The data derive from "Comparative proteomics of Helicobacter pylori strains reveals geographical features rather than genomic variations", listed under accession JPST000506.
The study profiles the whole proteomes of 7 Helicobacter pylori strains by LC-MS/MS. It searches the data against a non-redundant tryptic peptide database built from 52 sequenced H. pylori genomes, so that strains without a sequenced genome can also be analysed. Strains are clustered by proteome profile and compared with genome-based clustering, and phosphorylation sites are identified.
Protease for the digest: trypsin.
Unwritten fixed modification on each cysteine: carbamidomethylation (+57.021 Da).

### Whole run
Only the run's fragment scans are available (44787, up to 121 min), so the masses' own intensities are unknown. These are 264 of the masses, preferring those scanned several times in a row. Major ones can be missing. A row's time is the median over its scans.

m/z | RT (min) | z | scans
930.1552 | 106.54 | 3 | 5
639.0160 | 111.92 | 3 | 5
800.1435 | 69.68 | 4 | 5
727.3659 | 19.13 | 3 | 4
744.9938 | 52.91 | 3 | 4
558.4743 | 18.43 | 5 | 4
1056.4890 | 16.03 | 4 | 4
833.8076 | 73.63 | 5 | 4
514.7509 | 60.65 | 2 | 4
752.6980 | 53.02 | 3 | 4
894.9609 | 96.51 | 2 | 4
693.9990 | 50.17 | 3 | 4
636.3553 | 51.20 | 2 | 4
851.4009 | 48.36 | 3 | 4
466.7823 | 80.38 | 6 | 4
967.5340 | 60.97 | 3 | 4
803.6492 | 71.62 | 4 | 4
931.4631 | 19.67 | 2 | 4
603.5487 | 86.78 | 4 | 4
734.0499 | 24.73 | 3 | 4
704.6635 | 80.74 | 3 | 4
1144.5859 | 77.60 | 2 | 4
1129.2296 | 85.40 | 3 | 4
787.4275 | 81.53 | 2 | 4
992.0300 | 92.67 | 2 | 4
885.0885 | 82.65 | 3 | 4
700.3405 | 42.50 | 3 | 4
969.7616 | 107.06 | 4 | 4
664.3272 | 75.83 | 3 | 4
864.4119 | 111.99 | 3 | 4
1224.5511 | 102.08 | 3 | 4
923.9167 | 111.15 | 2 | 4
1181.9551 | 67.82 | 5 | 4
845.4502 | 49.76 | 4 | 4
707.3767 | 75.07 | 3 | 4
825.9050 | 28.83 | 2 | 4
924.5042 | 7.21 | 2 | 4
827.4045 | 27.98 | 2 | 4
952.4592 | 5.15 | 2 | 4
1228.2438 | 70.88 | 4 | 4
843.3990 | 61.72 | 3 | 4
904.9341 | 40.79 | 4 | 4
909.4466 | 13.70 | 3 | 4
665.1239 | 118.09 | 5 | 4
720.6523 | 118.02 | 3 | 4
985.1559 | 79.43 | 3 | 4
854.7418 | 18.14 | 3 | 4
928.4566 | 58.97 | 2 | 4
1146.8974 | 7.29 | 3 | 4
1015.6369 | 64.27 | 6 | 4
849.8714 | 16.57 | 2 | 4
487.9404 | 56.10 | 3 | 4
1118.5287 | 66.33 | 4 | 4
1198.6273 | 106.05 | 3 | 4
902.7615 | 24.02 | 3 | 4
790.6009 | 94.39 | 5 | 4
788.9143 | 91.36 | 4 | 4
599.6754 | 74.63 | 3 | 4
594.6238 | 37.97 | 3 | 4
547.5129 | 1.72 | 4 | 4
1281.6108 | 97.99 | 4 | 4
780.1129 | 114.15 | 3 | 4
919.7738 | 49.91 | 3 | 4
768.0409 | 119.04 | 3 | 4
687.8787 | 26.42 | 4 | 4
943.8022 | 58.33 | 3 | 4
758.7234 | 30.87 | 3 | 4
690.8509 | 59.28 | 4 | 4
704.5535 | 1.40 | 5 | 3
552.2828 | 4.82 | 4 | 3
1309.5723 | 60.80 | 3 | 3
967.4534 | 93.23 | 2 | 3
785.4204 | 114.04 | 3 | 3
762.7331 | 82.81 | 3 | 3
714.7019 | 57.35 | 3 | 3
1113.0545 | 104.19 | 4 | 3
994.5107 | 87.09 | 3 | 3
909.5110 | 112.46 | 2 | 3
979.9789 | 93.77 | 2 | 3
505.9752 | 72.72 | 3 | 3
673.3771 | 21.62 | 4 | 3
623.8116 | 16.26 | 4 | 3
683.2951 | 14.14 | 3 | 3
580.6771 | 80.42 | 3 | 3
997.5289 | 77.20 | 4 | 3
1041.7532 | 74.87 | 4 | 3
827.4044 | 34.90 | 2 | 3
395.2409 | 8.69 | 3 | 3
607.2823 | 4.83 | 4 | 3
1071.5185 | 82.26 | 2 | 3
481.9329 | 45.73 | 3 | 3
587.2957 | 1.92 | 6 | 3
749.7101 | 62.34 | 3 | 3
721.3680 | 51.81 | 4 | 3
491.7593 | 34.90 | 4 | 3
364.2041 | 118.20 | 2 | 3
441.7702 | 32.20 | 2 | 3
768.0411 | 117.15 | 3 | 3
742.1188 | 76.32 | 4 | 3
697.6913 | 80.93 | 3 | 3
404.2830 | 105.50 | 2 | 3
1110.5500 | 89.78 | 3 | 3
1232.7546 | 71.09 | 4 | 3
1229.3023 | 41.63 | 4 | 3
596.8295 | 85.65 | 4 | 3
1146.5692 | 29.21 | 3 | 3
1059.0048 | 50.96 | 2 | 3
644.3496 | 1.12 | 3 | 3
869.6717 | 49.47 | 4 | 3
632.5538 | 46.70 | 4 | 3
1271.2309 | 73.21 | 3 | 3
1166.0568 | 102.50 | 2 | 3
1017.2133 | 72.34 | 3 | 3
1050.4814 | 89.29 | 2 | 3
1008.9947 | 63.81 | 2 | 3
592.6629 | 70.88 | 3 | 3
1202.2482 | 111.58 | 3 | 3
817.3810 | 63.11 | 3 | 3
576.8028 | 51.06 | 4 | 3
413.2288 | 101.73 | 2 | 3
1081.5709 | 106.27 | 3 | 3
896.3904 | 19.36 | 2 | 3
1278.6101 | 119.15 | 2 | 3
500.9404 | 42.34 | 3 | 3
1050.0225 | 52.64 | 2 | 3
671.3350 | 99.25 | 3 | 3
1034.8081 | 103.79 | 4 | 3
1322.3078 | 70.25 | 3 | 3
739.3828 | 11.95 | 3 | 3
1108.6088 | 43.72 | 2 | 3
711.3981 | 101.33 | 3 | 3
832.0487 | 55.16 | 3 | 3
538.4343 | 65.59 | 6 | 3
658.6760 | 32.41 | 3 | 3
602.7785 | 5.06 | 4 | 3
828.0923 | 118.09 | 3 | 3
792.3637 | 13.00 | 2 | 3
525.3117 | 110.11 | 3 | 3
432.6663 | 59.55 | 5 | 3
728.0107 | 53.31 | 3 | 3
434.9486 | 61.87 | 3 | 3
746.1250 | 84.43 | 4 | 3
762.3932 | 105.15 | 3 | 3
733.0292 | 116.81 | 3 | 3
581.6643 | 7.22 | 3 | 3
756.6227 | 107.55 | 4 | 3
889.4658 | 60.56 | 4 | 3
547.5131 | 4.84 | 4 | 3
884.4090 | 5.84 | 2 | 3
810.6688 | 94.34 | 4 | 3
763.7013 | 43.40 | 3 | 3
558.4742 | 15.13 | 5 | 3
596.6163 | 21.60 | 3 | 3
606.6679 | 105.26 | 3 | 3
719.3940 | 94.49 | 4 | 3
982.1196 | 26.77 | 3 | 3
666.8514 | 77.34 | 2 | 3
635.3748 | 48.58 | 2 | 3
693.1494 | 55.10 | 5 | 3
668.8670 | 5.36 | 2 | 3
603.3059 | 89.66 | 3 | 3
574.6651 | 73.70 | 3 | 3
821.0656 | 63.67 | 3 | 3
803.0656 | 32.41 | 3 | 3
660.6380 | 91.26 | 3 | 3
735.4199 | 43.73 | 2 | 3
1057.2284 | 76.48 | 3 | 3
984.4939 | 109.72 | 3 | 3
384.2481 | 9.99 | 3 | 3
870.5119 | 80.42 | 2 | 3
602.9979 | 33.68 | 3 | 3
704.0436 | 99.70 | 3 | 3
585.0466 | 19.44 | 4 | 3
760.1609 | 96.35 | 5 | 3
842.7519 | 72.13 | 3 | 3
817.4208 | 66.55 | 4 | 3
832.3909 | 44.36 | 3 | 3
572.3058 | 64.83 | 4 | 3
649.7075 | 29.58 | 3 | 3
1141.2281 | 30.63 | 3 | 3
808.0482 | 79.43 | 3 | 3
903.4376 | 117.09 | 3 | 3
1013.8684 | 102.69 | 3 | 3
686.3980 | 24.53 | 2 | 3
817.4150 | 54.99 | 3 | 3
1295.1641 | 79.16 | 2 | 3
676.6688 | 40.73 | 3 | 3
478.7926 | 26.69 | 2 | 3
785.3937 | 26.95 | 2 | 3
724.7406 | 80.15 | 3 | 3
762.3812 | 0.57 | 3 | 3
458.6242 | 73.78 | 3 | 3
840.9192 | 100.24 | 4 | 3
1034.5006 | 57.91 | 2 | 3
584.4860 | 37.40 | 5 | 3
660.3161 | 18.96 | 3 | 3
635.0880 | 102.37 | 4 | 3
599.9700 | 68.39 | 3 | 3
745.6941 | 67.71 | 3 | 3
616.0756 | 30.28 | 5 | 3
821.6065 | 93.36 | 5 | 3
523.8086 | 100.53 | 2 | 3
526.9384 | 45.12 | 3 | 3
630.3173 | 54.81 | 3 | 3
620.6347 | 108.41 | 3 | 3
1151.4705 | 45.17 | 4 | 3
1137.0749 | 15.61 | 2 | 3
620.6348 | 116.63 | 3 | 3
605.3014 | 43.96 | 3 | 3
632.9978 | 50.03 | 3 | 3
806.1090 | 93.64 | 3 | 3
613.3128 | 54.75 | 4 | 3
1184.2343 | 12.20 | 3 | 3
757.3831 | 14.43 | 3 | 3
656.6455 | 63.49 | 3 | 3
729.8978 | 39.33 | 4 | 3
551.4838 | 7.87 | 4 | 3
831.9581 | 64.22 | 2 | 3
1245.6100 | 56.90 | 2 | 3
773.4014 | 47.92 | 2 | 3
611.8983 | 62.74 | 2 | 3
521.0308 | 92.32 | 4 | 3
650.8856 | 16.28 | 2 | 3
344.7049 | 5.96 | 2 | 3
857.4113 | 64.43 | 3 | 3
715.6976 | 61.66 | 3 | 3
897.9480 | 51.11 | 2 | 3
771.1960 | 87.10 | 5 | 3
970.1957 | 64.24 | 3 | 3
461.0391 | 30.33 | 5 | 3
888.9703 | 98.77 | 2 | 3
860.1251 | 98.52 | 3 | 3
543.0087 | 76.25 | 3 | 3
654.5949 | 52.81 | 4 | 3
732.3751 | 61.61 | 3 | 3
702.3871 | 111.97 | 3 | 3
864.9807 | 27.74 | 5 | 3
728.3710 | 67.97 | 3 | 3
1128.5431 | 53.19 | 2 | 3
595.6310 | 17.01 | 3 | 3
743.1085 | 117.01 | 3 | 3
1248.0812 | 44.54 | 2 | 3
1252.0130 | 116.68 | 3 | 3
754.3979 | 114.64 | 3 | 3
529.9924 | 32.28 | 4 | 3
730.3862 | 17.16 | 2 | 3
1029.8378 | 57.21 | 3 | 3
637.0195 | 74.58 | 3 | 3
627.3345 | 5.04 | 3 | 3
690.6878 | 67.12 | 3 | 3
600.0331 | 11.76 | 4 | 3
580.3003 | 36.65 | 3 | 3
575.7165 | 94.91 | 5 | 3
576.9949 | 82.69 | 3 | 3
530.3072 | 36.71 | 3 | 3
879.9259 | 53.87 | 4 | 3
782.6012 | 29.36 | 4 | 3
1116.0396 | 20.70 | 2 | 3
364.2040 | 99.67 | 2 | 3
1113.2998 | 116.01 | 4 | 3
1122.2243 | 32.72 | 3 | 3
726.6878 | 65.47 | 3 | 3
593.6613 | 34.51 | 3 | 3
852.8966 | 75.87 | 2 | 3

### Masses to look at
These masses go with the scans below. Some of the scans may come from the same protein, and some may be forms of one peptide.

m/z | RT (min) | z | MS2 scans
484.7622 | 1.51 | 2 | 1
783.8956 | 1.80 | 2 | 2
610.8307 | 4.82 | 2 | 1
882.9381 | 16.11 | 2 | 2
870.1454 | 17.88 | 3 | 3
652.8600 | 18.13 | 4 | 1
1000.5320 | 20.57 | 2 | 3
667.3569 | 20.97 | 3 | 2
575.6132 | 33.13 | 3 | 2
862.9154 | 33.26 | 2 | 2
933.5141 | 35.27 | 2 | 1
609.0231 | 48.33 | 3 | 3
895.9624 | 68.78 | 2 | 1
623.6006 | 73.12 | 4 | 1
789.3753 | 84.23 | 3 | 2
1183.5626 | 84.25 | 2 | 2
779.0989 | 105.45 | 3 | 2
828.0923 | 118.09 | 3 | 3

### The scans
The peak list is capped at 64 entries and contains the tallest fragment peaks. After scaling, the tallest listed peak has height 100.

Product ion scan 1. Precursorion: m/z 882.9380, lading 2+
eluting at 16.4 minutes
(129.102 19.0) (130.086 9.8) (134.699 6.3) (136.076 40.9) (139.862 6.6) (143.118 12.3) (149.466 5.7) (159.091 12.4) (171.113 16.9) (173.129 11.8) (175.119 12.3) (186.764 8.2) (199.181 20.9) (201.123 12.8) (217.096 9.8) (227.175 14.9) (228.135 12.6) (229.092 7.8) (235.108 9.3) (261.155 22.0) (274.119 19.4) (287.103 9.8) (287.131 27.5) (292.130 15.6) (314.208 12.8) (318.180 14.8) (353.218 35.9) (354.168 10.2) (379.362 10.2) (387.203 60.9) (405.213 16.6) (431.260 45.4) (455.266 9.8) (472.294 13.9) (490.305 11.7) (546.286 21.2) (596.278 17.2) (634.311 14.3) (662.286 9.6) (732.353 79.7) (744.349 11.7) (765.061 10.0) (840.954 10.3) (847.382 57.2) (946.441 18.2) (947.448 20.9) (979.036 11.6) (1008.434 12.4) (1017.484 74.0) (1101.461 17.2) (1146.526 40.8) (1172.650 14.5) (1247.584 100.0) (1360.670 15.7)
Peptide call: LGFSITEAVDGEDGLNK (99%)
Protein: Chemotaxis protein CheV3 (cheV3, O25154)
Peaks accounted for: 261.155 -> y(2) +NK, 431.260 -> y(4) +GL, 546.286 -> y(5) +D, 732.353 -> y(7) +GE, 847.382 -> y(8) +D, 946.441 -> y(9) +V, 1017.484 -> y(10) +A, 1146.526 -> y(11) +E, 1247.584 -> y(12) +T, 1360.670 -> y(13) +I, 171.113 -> b(2) +LG, 318.180 -> b(3) +F, 405.213 -> b(4) +S, 129.102 -> y(1)-H2O, 130.086 -> y(1)-NH3, 387.203 -> b(4)-H2O, 143.118 -> a(2), 173.129 -> int(SI-CO), 201.123 -> int(SI), 217.096 -> int(FS-H2O), 228.135 -> int(LN), 235.108 -> int(FS), 274.119 -> int(GFS-H2O), 292.130 -> int(GFS), 947.448 -> y(9) M+1

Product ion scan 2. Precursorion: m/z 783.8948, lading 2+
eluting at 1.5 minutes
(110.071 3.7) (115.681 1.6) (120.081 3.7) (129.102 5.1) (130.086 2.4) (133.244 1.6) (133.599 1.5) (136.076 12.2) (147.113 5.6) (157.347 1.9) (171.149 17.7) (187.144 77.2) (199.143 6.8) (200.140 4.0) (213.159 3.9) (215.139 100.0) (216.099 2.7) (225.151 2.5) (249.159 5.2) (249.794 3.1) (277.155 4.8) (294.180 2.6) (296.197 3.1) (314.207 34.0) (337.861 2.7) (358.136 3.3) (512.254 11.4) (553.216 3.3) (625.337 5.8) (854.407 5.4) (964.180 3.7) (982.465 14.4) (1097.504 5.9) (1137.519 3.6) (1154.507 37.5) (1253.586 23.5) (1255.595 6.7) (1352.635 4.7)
Peptide call: TLVVGDGANDLSMFK (99%)
Protein: Phosphoserine phosphatase (serB, A0AAC8SAV0)
Peaks accounted for: 147.113 -> y(1) +K, 294.180 -> y(2) +F, 512.254 -> y(4) +SM, 625.337 -> y(5) +L, 854.407 -> y(7) +ND, 982.465 -> y(9) +GA, 1154.507 -> y(11) +GD, 1253.586 -> y(12) +V, 215.139 -> b(2) +TL, 314.207 -> b(3) +V, 129.102 -> y(1)-H2O, 130.086 -> y(1)-NH3, 277.155 -> y(2)-NH3, 296.197 -> b(3)-H2O, 1255.595 -> b(13)-H2O, 187.144 -> a(2), 171.149 -> int(VV-CO), 199.143 -> int(VV), 213.159 -> int(LV), 358.136 -> int(DGAN), 120.081 -> Imm-F

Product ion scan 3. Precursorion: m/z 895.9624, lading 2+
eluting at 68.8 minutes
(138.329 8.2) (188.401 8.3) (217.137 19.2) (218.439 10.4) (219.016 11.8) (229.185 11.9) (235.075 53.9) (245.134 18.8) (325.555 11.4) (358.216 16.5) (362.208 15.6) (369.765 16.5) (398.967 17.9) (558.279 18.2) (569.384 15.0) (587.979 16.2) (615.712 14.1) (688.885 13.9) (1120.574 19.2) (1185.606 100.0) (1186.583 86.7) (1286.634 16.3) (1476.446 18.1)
Peptide call: MLLFTPGPVAISEEMR (90%)
Protein: Alanine--glyoxylate aminotransferase family protein (HG562_03265, A0AAE7TSC4)
Peaks accounted for: 1185.606 -> y(11), 1286.634 -> y(12) +T, 245.134 -> b(2) +ML, 358.216 -> b(3) +L, 217.137 -> a(2), 362.208 -> int(LFT)

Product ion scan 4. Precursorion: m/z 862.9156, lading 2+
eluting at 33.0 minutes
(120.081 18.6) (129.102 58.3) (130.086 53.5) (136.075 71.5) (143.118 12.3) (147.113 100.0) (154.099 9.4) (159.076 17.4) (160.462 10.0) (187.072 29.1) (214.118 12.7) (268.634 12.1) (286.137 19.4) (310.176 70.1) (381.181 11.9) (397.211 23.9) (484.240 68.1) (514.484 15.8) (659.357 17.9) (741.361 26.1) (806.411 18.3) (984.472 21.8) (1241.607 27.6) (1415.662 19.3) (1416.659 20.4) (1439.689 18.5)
Peptide call: DAVNEALRDWASSYK (99%)
Protein: Tryptophan synthase beta chain (trpB, A0A1Q9J9C3)
Peaks accounted for: 147.113 -> y(1) +K, 310.176 -> y(2) +Y, 397.211 -> y(3) +S, 484.240 -> y(4) +S, 741.361 -> y(6) +WA, 1439.689 -> y(12), 187.072 -> b(2) +DA, 286.137 -> b(3) +V, 984.472 -> b(9), 1241.607 -> b(11) +WA, 1415.662 -> b(13) +SS, 129.102 -> y(1)-H2O, 130.086 -> y(1)-NH3, 159.076 -> a(2), 214.118 -> int(VN), 136.075 -> Imm-Y, 1416.659 -> b(13) M+1

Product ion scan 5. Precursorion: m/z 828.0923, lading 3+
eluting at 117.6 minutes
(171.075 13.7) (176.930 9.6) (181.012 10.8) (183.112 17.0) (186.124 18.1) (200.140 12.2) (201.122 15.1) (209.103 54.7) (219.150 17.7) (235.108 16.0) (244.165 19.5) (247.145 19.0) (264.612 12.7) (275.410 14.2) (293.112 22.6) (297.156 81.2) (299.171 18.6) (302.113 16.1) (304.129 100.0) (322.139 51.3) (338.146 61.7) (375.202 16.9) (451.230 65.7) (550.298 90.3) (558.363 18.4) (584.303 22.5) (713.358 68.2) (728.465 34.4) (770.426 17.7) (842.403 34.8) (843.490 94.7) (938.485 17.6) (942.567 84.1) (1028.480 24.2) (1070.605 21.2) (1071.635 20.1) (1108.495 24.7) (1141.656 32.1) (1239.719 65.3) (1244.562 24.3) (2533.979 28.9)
Peptide call: AHELVYEWDTPAQVDGILNALK (99%)
Protein: Alanine--glyoxylate aminotransferase family protein (HG562_03265, A0AAE7TSC4)
Peaks accounted for: 558.363 -> y(5), 728.465 -> y(7) +GI, 843.490 -> y(8) +D, 942.567 -> y(9) +V, 1070.605 -> y(10) +Q, 1141.656 -> y(11) +A, 209.103 -> b(2) +AH, 338.146 -> b(3) +E, 451.230 -> b(4) +L, 550.298 -> b(5) +V, 713.358 -> b(6) +Y, 842.403 -> b(7) +E, 1028.480 -> b(8) +W, 1244.562 -> b(10) +DT, 293.112 -> int(YE), 297.156 -> int(PAQ), 299.171 -> int(AQV), 302.113 -> int(WD)

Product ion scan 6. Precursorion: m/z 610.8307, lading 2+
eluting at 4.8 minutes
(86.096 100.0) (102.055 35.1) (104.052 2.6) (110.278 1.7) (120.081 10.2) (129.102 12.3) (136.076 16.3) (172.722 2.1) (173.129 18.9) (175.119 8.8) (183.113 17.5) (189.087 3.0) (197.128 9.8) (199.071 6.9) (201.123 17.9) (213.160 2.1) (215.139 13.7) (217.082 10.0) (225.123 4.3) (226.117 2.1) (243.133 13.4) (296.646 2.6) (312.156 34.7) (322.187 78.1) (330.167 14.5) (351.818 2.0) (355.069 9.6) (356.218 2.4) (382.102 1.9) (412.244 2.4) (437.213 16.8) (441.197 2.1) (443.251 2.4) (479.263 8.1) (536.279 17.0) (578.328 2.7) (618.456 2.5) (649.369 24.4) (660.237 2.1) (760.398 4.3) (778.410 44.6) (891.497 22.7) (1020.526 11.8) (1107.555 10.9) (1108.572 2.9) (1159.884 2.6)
Peptide call: LSEIELVDFR (99%)
Protein: Chemotaxis protein CheV3 (cheV3, O25154)
Peaks accounted for: 175.119 -> y(1) +R, 322.187 -> y(2) +F, 437.213 -> y(3) +D, 536.279 -> y(4) +V, 649.369 -> y(5) +L, 778.410 -> y(6) +E, 891.497 -> y(7) +I, 1020.526 -> y(8) +E, 1107.555 -> y(9) +S, 201.123 -> b(2) +LS, 330.167 -> b(3) +E, 443.251 -> b(4) +I, 760.398 -> y(6)-H2O, 183.113 -> b(2)-H2O, 312.156 -> b(3)-H2O, 173.129 -> a(2), 189.087 -> int(SE-CO), 199.071 -> int(SE-H2O), 213.160 -> int(LV), 215.139 -> int(EI-CO), 217.082 -> int(SE), 225.123 -> int(EI-H2O), 243.133 -> int(EI), 356.218 -> int(IEL), 86.096 -> Imm-L/I, 102.055 -> Imm-E, 120.081 -> Imm-F, 1108.572 -> y(9) M+1

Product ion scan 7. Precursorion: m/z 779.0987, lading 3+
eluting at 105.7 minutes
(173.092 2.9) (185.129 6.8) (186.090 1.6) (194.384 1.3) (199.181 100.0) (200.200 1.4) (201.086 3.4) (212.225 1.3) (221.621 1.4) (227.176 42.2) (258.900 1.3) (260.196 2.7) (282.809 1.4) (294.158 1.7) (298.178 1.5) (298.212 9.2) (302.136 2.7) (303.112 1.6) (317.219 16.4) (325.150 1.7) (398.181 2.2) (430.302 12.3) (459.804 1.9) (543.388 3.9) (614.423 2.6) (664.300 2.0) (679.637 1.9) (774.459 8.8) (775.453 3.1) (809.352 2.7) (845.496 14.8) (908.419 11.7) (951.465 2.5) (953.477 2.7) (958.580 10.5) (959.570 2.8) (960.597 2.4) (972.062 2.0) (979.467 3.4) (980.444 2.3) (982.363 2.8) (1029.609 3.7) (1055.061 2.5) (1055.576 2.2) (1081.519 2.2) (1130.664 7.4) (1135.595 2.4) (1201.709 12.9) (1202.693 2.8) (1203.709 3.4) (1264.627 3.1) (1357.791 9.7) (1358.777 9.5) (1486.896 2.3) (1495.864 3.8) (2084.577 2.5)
Peptide call: IIAETGAGQHGVATAIACALLGLK (99%)
Protein: Tryptophan synthase beta chain (trpB, A0A1Q9J9C3)
Peaks accounted for: 260.196 -> y(2) +LK, 317.219 -> y(3) +G, 430.302 -> y(4) +L, 543.388 -> y(5) +L, 614.423 -> y(6) +A, 774.459 -> y(7) +C, 845.496 -> y(8) +A, 958.580 -> y(9) +I, 1029.609 -> y(10) +A, 1130.664 -> y(11) +T, 1201.709 -> y(12) +A, 1357.791 -> y(14) +GV, 1055.061 -> y(22)^2+, 227.176 -> b(2) +II, 298.212 -> b(3) +A, 199.181 -> a(2), 173.092 -> int(AT), 185.129 -> int(IA), 186.090 -> int(GQ), 201.086 -> int(AE), 294.158 -> int(HGV), 302.136 -> int(AET), 303.112 -> int(ACA), 775.453 -> y(7) M+1, 959.570 -> y(9) M+1, 1055.576 -> y(22)^2+ M+1, 1202.693 -> y(12) M+1, 1203.709 -> y(12) M+2, 1358.777 -> y(14) M+1

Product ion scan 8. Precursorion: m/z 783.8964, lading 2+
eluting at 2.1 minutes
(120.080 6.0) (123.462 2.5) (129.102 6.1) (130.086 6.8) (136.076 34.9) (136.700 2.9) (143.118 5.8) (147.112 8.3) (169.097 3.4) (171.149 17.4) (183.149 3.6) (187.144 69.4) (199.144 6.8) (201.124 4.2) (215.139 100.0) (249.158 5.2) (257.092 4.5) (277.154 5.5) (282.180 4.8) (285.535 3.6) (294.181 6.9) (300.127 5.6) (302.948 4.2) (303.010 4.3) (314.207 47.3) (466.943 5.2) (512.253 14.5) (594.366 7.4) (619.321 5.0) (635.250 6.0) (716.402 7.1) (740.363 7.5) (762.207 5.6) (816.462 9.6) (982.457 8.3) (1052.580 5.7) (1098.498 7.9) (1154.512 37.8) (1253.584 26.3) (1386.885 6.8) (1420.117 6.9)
The same precursor as scan 2. Shared peaks include that scan's b(2), b(3), y(1), y(2), y(4), y(9), y(11) and y(12).
Peptide call: TLVVGDGANDLSMFK (99%)
Protein: Phosphoserine phosphatase (serB, A0AAC8SAV0)
Peaks accounted for: 147.112 -> y(1) +K, 294.181 -> y(2) +F, 512.253 -> y(4) +SM, 740.363 -> y(6) +DL, 982.457 -> y(9) +GAN, 1154.512 -> y(11) +GD, 1253.584 -> y(12) +V, 215.139 -> b(2) +TL, 314.207 -> b(3) +V, 129.102 -> y(1)-H2O, 130.086 -> y(1)-NH3, 277.154 -> y(2)-NH3, 187.144 -> a(2), 171.149 -> int(VV-CO), 199.144 -> int(VV), 201.124 -> int(LS), 120.080 -> Imm-F

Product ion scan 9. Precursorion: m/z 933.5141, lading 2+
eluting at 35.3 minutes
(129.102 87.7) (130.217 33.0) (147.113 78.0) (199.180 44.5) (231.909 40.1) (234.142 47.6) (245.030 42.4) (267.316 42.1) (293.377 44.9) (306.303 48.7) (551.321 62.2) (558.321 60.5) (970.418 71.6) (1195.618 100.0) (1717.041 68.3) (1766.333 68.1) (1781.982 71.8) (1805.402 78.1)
Peptide call: KGVSLSVSSLDLEIGFSK (60%); another sequence or form (40%)
Protein: F0F1 ATP synthase subunit delta (HG562_05515, A0AAE7P4Z3), if the peptide is right
Peaks accounted for: 147.113 -> y(1) +K, 234.142 -> y(2) +S, 551.321 -> y(5) +IGF, 1195.618 -> y(11), 129.102 -> y(1)-H2O

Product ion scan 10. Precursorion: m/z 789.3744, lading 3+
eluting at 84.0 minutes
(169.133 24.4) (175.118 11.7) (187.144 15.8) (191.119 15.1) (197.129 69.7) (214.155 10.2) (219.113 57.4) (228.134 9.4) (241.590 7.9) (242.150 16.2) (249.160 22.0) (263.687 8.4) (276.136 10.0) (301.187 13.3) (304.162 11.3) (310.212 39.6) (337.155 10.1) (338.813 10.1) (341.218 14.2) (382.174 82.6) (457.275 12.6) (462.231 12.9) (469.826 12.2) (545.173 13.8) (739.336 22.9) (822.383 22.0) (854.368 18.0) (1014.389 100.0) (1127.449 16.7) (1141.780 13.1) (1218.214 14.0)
Peptide call: FAYIPVIFNSSICDNYSAER (90%)
Protein: Chemotaxis protein CheV3 (cheV3, O25154)
Peaks accounted for: 175.118 -> y(1) +R, 304.162 -> y(2) +E, 462.231 -> y(4) +SA, 739.336 -> y(6) +NY, 854.368 -> y(7) +D, 1014.389 -> y(8) +C, 219.113 -> b(2) +FA, 382.174 -> b(3) +Y, 191.119 -> a(2), 169.133 -> int(PV-CO), 197.129 -> int(PV), 310.212 -> int(IPV), 457.275 -> int(PVIF)

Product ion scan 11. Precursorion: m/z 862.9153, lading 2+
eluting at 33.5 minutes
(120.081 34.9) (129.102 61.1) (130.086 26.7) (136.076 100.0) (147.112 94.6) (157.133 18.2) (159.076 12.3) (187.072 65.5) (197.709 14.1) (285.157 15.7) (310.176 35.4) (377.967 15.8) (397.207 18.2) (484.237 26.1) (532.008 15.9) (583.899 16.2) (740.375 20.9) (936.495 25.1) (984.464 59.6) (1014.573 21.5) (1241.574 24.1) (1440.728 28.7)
The same precursor as scan 4. Shared peaks include scan 4's b(2), b(9), y(1), y(2), y(3) and y(4).
Peptide call: DAVNEALRDWASSYK (90%)
Protein: Tryptophan synthase beta chain (trpB, A0A1Q9J9C3)
Peaks accounted for: 147.112 -> y(1) +K, 310.176 -> y(2) +Y, 397.207 -> y(3) +S, 484.237 -> y(4) +S, 187.072 -> b(2) +DA, 984.464 -> b(9), 1241.574 -> b(11) +WA, 129.102 -> y(1)-H2O, 130.086 -> y(1)-NH3, 159.076 -> a(2), 285.157 -> int(AVN), 136.076 -> Imm-Y

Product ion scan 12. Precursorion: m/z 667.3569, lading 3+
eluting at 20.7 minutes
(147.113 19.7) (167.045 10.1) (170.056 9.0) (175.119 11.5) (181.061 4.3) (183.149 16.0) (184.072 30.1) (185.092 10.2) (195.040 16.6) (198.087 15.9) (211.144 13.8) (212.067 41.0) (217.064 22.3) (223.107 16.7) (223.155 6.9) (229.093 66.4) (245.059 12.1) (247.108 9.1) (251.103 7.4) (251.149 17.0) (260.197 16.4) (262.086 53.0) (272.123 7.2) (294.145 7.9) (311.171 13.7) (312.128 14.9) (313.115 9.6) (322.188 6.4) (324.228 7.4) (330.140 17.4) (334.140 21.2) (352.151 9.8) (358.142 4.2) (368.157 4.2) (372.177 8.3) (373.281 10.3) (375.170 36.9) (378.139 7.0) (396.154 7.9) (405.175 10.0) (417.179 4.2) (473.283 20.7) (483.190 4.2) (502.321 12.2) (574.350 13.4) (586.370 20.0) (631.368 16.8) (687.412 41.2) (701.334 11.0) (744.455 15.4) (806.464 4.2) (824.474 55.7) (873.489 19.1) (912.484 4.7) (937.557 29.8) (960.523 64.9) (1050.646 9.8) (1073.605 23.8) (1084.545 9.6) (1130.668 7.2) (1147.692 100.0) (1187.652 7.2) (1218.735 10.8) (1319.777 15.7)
Peptide call: NNTTSYTAPILHTLGLQR (99%)
Protein: Alanine--glyoxylate aminotransferase family protein (HG562_03265, A0AAE7TSC4) (or a close relative)
Peaks accounted for: 175.119 -> y(1) +R, 473.283 -> y(4) +GLQ, 586.370 -> y(5) +L, 687.412 -> y(6) +T, 824.474 -> y(7) +H, 937.557 -> y(8) +L, 1050.646 -> y(9) +I, 1147.692 -> y(10) +P, 574.350 -> y(10)^2+, 1218.735 -> y(11) +A, 1319.777 -> y(12) +T, 229.093 -> b(2) +NN, 330.140 -> b(3) +T, 806.464 -> y(7)-H2O, 1130.668 -> y(10)-NH3, 212.067 -> b(2)-NH3, 312.128 -> b(3)-H2O, 313.115 -> b(3)-NH3, 183.149 -> int(PI-CO), 211.144 -> int(PI), 223.107 -> int(SY-CO), 223.155 -> int(LH-CO), 251.103 -> int(SY), 251.149 -> int(LH), 324.228 -> int(PIL), 334.140 -> int(TSY-H2O), 352.151 -> int(TSY)

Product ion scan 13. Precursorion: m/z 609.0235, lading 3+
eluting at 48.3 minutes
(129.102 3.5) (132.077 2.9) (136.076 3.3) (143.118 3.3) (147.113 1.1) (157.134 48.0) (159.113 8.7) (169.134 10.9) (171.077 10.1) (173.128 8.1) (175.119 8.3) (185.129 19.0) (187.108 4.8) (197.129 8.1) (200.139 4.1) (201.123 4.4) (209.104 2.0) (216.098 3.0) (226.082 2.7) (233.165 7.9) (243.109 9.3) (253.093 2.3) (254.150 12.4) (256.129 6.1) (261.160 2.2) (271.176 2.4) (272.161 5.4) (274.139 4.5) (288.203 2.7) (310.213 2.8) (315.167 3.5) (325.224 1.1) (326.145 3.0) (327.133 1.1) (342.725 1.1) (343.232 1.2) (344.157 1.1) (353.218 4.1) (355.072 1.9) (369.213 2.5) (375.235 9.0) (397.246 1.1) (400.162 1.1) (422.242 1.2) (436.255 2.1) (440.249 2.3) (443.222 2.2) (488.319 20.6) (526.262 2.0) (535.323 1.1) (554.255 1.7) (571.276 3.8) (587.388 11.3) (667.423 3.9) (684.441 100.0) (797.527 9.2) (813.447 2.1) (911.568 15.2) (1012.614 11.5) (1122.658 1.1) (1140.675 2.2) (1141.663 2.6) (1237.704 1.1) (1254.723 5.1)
Peptide call: AISVSINQTNLPVLSLR (99%)
Protein: Lipoprotein (RGC53_02065, A0A855VLK6)
Peaks accounted for: 175.119 -> y(1) +R, 288.203 -> y(2) +L, 375.235 -> y(3) +S, 488.319 -> y(4) +L, 587.388 -> y(5) +V, 684.441 -> y(6) +P, 342.725 -> y(6)^2+, 797.527 -> y(7) +L, 911.568 -> y(8) +N, 1012.614 -> y(9) +T, 1140.675 -> y(10) +Q, 1254.723 -> y(11) +N, 185.129 -> b(2) +AI, 272.161 -> b(3) +S, 813.447 -> b(8), 271.176 -> y(2)-NH3, 1122.658 -> y(10)-H2O, 254.150 -> b(3)-H2O, 353.218 -> b(4)-H2O, 440.249 -> b(5)-H2O, 157.134 -> a(2), 159.113 -> int(SV-CO), 169.134 -> int(PV-CO), 173.128 -> int(IS-CO), 187.108 -> int(SV), 197.129 -> int(PV), 201.123 -> int(IS), 216.098 -> int(TN), 243.109 -> int(NQ), 256.129 -> int(SVS-H2O), 274.139 -> int(SVS), 310.213 -> int(LPV), 315.167 -> int(SIN), 326.145 -> int(NQT-H2O), 344.157 -> int(NQT), 397.246 -> int(PVLS), 443.222 -> int(SINQ), 1141.663 -> y(10) M+1

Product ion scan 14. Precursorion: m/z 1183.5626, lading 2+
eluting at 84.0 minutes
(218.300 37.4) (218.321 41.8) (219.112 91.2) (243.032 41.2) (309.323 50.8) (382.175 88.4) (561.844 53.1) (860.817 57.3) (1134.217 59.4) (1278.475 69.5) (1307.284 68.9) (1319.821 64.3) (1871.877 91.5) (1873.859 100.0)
Peptide call: FAYIPVIFNSSICDNYSAER (60%); another sequence or form (40%)
Protein: Chemotaxis protein CheV3 (cheV3, O25154), if the peptide is right
Peaks accounted for: 1871.877 -> y(16), 219.112 -> b(2) +FA, 382.175 -> b(3) +Y

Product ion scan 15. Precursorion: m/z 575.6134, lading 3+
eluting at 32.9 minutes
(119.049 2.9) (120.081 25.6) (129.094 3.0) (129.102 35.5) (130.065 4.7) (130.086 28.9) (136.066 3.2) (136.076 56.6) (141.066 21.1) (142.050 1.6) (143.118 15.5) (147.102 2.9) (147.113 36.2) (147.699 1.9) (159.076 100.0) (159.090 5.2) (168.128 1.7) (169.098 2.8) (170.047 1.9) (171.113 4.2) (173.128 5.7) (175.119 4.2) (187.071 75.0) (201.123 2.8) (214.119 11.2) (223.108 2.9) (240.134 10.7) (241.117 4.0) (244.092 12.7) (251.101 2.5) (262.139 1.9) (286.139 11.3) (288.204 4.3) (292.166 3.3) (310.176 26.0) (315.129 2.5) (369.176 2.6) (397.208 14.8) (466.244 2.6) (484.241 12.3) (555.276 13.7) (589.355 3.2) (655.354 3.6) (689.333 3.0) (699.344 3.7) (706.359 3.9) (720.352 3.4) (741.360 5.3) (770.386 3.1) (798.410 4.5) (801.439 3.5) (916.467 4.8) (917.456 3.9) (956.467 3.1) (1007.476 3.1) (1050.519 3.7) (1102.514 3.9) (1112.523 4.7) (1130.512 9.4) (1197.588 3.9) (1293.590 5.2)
Same neutral mass as scan 4, at another charge and at about the same time. The peaks in common include scan 4's b(2), b(3), y(1), y(2), y(3), y(4) and y(6).
Peptide call: DAVNEALRDWASSYK (99%)
Protein: Tryptophan synthase beta chain (trpB, A0A1Q9J9C3)
Peaks accounted for: 147.113 -> y(1) +K, 310.176 -> y(2) +Y, 397.208 -> y(3) +S, 484.241 -> y(4) +S, 555.276 -> y(5) +A, 741.360 -> y(6) +W, 720.352 -> y(12)^2+, 187.071 -> b(2) +DA, 286.139 -> b(3) +V, 129.102 -> y(1)-H2O, 130.086 -> y(1)-NH3, 292.166 -> y(2)-H2O, 159.076 -> a(2), 143.118 -> int(AV-CO), 171.113 -> int(AV), 214.119 -> int(VN), 223.108 -> int(SY-CO), 244.092 -> int(NE), 251.101 -> int(SY), 315.129 -> int(NEA), 136.076 -> Imm-Y, 159.090 -> Imm-W

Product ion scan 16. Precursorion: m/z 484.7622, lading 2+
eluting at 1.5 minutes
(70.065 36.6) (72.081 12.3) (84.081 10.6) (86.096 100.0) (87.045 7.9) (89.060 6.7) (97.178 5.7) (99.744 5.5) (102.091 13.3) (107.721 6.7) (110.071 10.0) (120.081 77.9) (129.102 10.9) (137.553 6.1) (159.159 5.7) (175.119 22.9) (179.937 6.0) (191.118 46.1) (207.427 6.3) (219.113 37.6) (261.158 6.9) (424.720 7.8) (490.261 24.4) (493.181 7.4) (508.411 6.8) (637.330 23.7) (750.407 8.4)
Peptide call: AFLFLSDR (80%); another sequence or form (20%)
Protein: Thymidylate kinase (tmk, O26009), if the peptide is right
Peaks accounted for: 175.119 -> y(1) +R, 490.261 -> y(4) +LSD, 637.330 -> y(5) +F, 750.407 -> y(6) +L, 219.113 -> b(2) +AF, 191.118 -> a(2), 261.158 -> int(FL), 86.096 -> Imm-L/I, 120.081 -> Imm-F

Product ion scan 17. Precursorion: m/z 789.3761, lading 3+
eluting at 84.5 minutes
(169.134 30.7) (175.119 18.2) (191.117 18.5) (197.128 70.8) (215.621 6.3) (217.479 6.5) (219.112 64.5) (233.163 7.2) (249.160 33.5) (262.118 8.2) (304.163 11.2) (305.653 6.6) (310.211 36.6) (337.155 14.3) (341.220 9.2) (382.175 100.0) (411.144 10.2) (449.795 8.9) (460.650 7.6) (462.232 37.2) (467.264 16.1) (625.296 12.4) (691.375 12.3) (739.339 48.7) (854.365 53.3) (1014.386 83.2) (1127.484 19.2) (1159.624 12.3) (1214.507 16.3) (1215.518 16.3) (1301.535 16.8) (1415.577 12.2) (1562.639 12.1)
The same precursor as scan 10. The peaks in common include scan 10's b(2), b(3), y(1), y(2), y(4), y(6), y(7) and y(8).
Peptide call: FAYIPVIFNSSICDNYSAER (99%)
Protein: Chemotaxis protein CheV3 (cheV3, O25154)
Peaks accounted for: 175.119 -> y(1) +R, 304.163 -> y(2) +E, 462.232 -> y(4) +SA, 625.296 -> y(5) +Y, 739.339 -> y(6) +N, 854.365 -> y(7) +D, 1014.386 -> y(8) +C, 1127.484 -> y(9) +I, 1214.507 -> y(10) +S, 1301.535 -> y(11) +S, 1415.577 -> y(12) +N, 1562.639 -> y(13) +F, 219.112 -> b(2) +FA, 382.175 -> b(3) +Y, 691.375 -> b(6) +IPV, 191.117 -> a(2), 169.134 -> int(PV-CO), 197.128 -> int(PV), 262.118 -> int(FN), 310.211 -> int(IPV), 1215.518 -> y(10) M+1

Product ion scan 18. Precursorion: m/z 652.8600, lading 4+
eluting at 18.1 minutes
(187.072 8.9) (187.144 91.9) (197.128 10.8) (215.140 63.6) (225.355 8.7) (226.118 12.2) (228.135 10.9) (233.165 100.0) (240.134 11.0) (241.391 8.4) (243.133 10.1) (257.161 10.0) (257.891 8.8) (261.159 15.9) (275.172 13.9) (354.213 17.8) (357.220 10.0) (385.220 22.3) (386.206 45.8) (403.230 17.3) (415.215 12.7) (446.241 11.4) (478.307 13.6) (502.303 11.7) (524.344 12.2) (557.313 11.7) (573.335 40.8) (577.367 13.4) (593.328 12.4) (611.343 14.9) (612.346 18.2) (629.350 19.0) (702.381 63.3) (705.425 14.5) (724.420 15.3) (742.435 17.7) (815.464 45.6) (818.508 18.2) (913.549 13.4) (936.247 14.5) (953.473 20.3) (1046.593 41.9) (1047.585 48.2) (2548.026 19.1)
Peptide call: TLEATLLVPQKLENNELEAVQQK (90%)
Protein: F0F1 ATP synthase subunit delta (HG562_05515, A0AAE7P4Z3)
Peaks accounted for: 275.172 -> y(2) +QK, 403.230 -> y(3) +Q, 502.303 -> y(4) +V, 573.335 -> y(5) +A, 702.381 -> y(6) +E, 815.464 -> y(7) +L, 215.140 -> b(2) +TL, 415.215 -> b(4) +EA, 629.350 -> b(6) +TL, 742.435 -> b(7) +L, 257.161 -> y(2)-H2O, 385.220 -> y(3)-H2O, 386.206 -> y(3)-NH3, 197.128 -> b(2)-H2O, 611.343 -> b(6)-H2O, 724.420 -> b(7)-H2O, 187.144 -> a(2), 226.118 -> int(PQ), 228.135 -> int(VQ), 243.133 -> int(LE), 354.213 -> int(PQK)

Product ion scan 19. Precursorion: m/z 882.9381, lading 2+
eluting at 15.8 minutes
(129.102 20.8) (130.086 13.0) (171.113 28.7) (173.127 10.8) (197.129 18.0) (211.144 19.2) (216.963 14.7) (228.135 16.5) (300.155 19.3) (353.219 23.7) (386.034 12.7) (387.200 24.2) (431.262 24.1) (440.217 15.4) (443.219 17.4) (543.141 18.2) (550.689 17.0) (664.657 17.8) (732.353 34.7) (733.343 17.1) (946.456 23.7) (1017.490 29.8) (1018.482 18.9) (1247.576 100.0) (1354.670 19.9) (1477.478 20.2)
The same precursor as scan 1. Recurring here: scan 1's b(2), y(4), y(7), y(9), y(10) and y(12).
Peptide call: LGFSITEAVDGEDGLNK (90%)
Protein: Chemotaxis protein CheV3 (cheV3, O25154)
Peaks accounted for: 431.262 -> y(4), 732.353 -> y(7) +GED, 946.456 -> y(9) +VD, 1017.490 -> y(10) +A, 1247.576 -> y(12) +TE, 171.113 -> b(2) +LG, 129.102 -> y(1)-H2O, 130.086 -> y(1)-NH3, 387.200 -> b(4)-H2O, 228.135 -> int(LN), 300.155 -> int(EAV), 1018.482 -> y(10) M+1

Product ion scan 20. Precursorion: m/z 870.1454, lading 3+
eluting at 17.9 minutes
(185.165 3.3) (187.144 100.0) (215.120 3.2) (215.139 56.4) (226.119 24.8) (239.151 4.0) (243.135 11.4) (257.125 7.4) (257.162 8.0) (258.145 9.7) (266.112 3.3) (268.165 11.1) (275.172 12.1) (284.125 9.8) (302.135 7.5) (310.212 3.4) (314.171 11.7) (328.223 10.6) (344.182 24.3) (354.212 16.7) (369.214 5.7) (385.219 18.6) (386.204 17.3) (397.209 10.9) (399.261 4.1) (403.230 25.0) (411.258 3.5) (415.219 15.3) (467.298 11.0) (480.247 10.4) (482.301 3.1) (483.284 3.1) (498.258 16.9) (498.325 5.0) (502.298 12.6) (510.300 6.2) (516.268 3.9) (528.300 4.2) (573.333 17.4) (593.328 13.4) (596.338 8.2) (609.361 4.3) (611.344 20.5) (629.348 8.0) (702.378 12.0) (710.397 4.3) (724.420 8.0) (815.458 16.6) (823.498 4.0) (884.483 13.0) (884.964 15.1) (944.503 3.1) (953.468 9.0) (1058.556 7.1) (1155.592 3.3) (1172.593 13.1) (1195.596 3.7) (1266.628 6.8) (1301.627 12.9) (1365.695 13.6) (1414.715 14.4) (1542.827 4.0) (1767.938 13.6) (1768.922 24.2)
Same neutral mass as scan 18, at another charge and at about the same time. The peaks in common include that scan's b(4), b(6), y(2), y(3), y(4), y(5), y(6) and y(7).
Peptide call: TLEATLLVPQKLENNELEAVQQK (99%)
Protein: F0F1 ATP synthase subunit delta (HG562_05515, A0AAE7P4Z3)
Peaks accounted for: 275.172 -> y(2) +QK, 403.230 -> y(3) +Q, 502.298 -> y(4) +V, 573.333 -> y(5) +A, 702.378 -> y(6) +E, 815.458 -> y(7) +L, 944.503 -> y(8) +E, 1058.556 -> y(9) +N, 1172.593 -> y(10) +N, 1301.627 -> y(11) +E, 1414.715 -> y(12) +L, 1542.827 -> y(13) +K, 1767.938 -> y(15) +PQ, 215.139 -> b(2) +TL, 344.182 -> b(3) +E, 415.219 -> b(4) +A, 516.268 -> b(5) +T, 629.348 -> b(6) +L, 257.162 -> y(2)-H2O, 258.145 -> y(2)-NH3, 385.219 -> y(3)-H2O, 386.204 -> y(3)-NH3, 397.209 -> b(4)-H2O, 498.258 -> b(5)-H2O, 611.344 -> b(6)-H2O, 724.420 -> b(7)-H2O, 823.498 -> b(8)-H2O, 187.144 -> a(2), 226.119 -> int(PQ), 243.135 -> int(LE), 257.125 -> int(QQ), 284.125 -> int(EAT-H2O), 302.135 -> int(EAT), 310.212 -> int(LVP), 314.171 -> int(LEA), 328.223 -> int(TLL), 354.212 -> int(PQK), 399.261 -> int(ATLL), 467.298 -> int(PQKL), 596.338 -> int(PQKLE), 1768.922 -> y(15) M+1

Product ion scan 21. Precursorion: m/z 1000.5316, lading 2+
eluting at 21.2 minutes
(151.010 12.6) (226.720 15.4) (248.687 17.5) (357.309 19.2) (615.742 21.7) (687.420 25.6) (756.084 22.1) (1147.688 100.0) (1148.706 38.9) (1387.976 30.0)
Peptide call: NNTTSYTAPILHTLGLQR (60%); another sequence or form (40%)
Protein: Alanine--glyoxylate aminotransferase family protein (HG562_03265, A0AAE7TSC4) (or a close relative), if the peptide is right
Peaks accounted for: 687.420 -> y(6), 1147.688 -> y(10), 1148.706 -> y(10) M+1

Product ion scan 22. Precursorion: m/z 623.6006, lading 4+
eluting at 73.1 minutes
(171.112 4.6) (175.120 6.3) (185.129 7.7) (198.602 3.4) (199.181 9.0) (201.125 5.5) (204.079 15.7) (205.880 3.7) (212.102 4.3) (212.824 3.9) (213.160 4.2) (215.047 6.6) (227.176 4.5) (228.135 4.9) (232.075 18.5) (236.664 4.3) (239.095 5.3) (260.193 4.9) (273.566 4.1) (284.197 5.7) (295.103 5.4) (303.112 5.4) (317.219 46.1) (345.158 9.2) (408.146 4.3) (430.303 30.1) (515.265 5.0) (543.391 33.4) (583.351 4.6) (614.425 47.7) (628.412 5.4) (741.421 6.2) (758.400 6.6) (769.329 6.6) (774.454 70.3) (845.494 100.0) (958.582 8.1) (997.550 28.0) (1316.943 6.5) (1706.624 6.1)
Against scan 7, the neutral mass is about 156.10 Da heavier. The peaks in common include scan 7's y(2), y(3), y(4), y(5), y(6), y(7), y(8) and y(9).
Peptide call: RIIAETGAGQHGVATAIACALLGLK (90%)
Protein: Tryptophan synthase beta chain (trpB, A0A1Q9J9C3)
Peaks accounted for: 260.193 -> y(2) +LK, 317.219 -> y(3) +G, 430.303 -> y(4) +L, 543.391 -> y(5) +L, 614.425 -> y(6) +A, 774.454 -> y(7) +C, 845.494 -> y(8) +A, 958.582 -> y(9) +I, 583.351 -> b(5), 741.421 -> b(7) +TG, 997.550 -> b(10) +AGQ, 758.400 -> b(16)-H2O^2+, 171.112 -> int(VA), 185.129 -> int(IA), 199.181 -> int(II-CO), 204.079 -> int(AC-CO), 227.176 -> int(II), 228.135 -> int(GVA), 232.075 -> int(AC), 284.197 -> int(LLG), 303.112 -> int(ACA), 345.158 -> int(IAC)

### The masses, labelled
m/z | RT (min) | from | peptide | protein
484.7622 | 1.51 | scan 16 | AFLFLSDR (uncertain) | tmk, if the peptide is right
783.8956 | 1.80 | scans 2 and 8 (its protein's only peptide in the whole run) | TLVVGDGANDLSMFK | serB (rests on one peptide)
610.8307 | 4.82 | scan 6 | LSEIELVDFR | cheV3
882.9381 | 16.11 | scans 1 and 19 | LGFSITEAVDGEDGLNK | cheV3
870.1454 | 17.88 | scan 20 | TLEATLLVPQKLENNELEAVQQK | F0F1 ATP synthase subunit delta (A0AAE7P4Z3)
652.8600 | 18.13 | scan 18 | TLEATLLVPQKLENNELEAVQQK | F0F1 ATP synthase subunit delta (A0AAE7P4Z3)
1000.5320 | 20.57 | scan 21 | NNTTSYTAPILHTLGLQR (uncertain) | Alanine--glyoxylate aminotransferase family protein (A0AAE7TSC4) (or a close relative), if the peptide is right
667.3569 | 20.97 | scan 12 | NNTTSYTAPILHTLGLQR | Alanine--glyoxylate aminotransferase family protein (A0AAE7TSC4) (or a close relative)
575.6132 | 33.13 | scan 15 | DAVNEALRDWASSYK | trpB
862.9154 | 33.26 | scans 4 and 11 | DAVNEALRDWASSYK | trpB
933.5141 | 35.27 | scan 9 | KGVSLSVSSLDLEIGFSK (uncertain) | F0F1 ATP synthase subunit delta (A0AAE7P4Z3), if the peptide is right
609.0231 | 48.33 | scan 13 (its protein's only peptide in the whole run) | AISVSINQTNLPVLSLR | Lipoprotein (A0A855VLK6) (rests on one peptide)
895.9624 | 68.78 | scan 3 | MLLFTPGPVAISEEMR | Alanine--glyoxylate aminotransferase family protein (A0AAE7TSC4)
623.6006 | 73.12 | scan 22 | RIIAETGAGQHGVATAIACALLGLK | trpB
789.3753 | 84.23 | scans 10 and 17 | FAYIPVIFNSSICDNYSAER | cheV3
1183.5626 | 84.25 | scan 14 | FAYIPVIFNSSICDNYSAER (uncertain) | cheV3, if the peptide is right
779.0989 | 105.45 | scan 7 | IIAETGAGQHGVATAIACALLGLK | trpB
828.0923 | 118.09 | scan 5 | AHELVYEWDTPAQVDGILNALK | Alanine--glyoxylate aminotransferase family protein (A0AAE7TSC4)

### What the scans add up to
- Scans 1, 6, 10, 17 and 19: 3 peptides of Chemotaxis protein CheV3 (cheV3, O25154). These scans cover residues 11-20, 203-219 and 262-281 of its 311 residues. Scan 14 may belong here too.
- Scans 3, 5 and 12: 3 peptides of Alanine--glyoxylate aminotransferase family protein (HG562_03265, A0AAE7TSC4). These scans cover residues 1-16, 97-118 and 225-242 of its 369 residues. 1 of the peptides could also come from a close relative. Scan 21 may belong here too.
- Scans 4, 7, 11, 15 and 22: 3 peptides of Tryptophan synthase beta chain (trpB, A0A1Q9J9C3). These scans cover residues 103-127 and 166-180 of its 393 residues.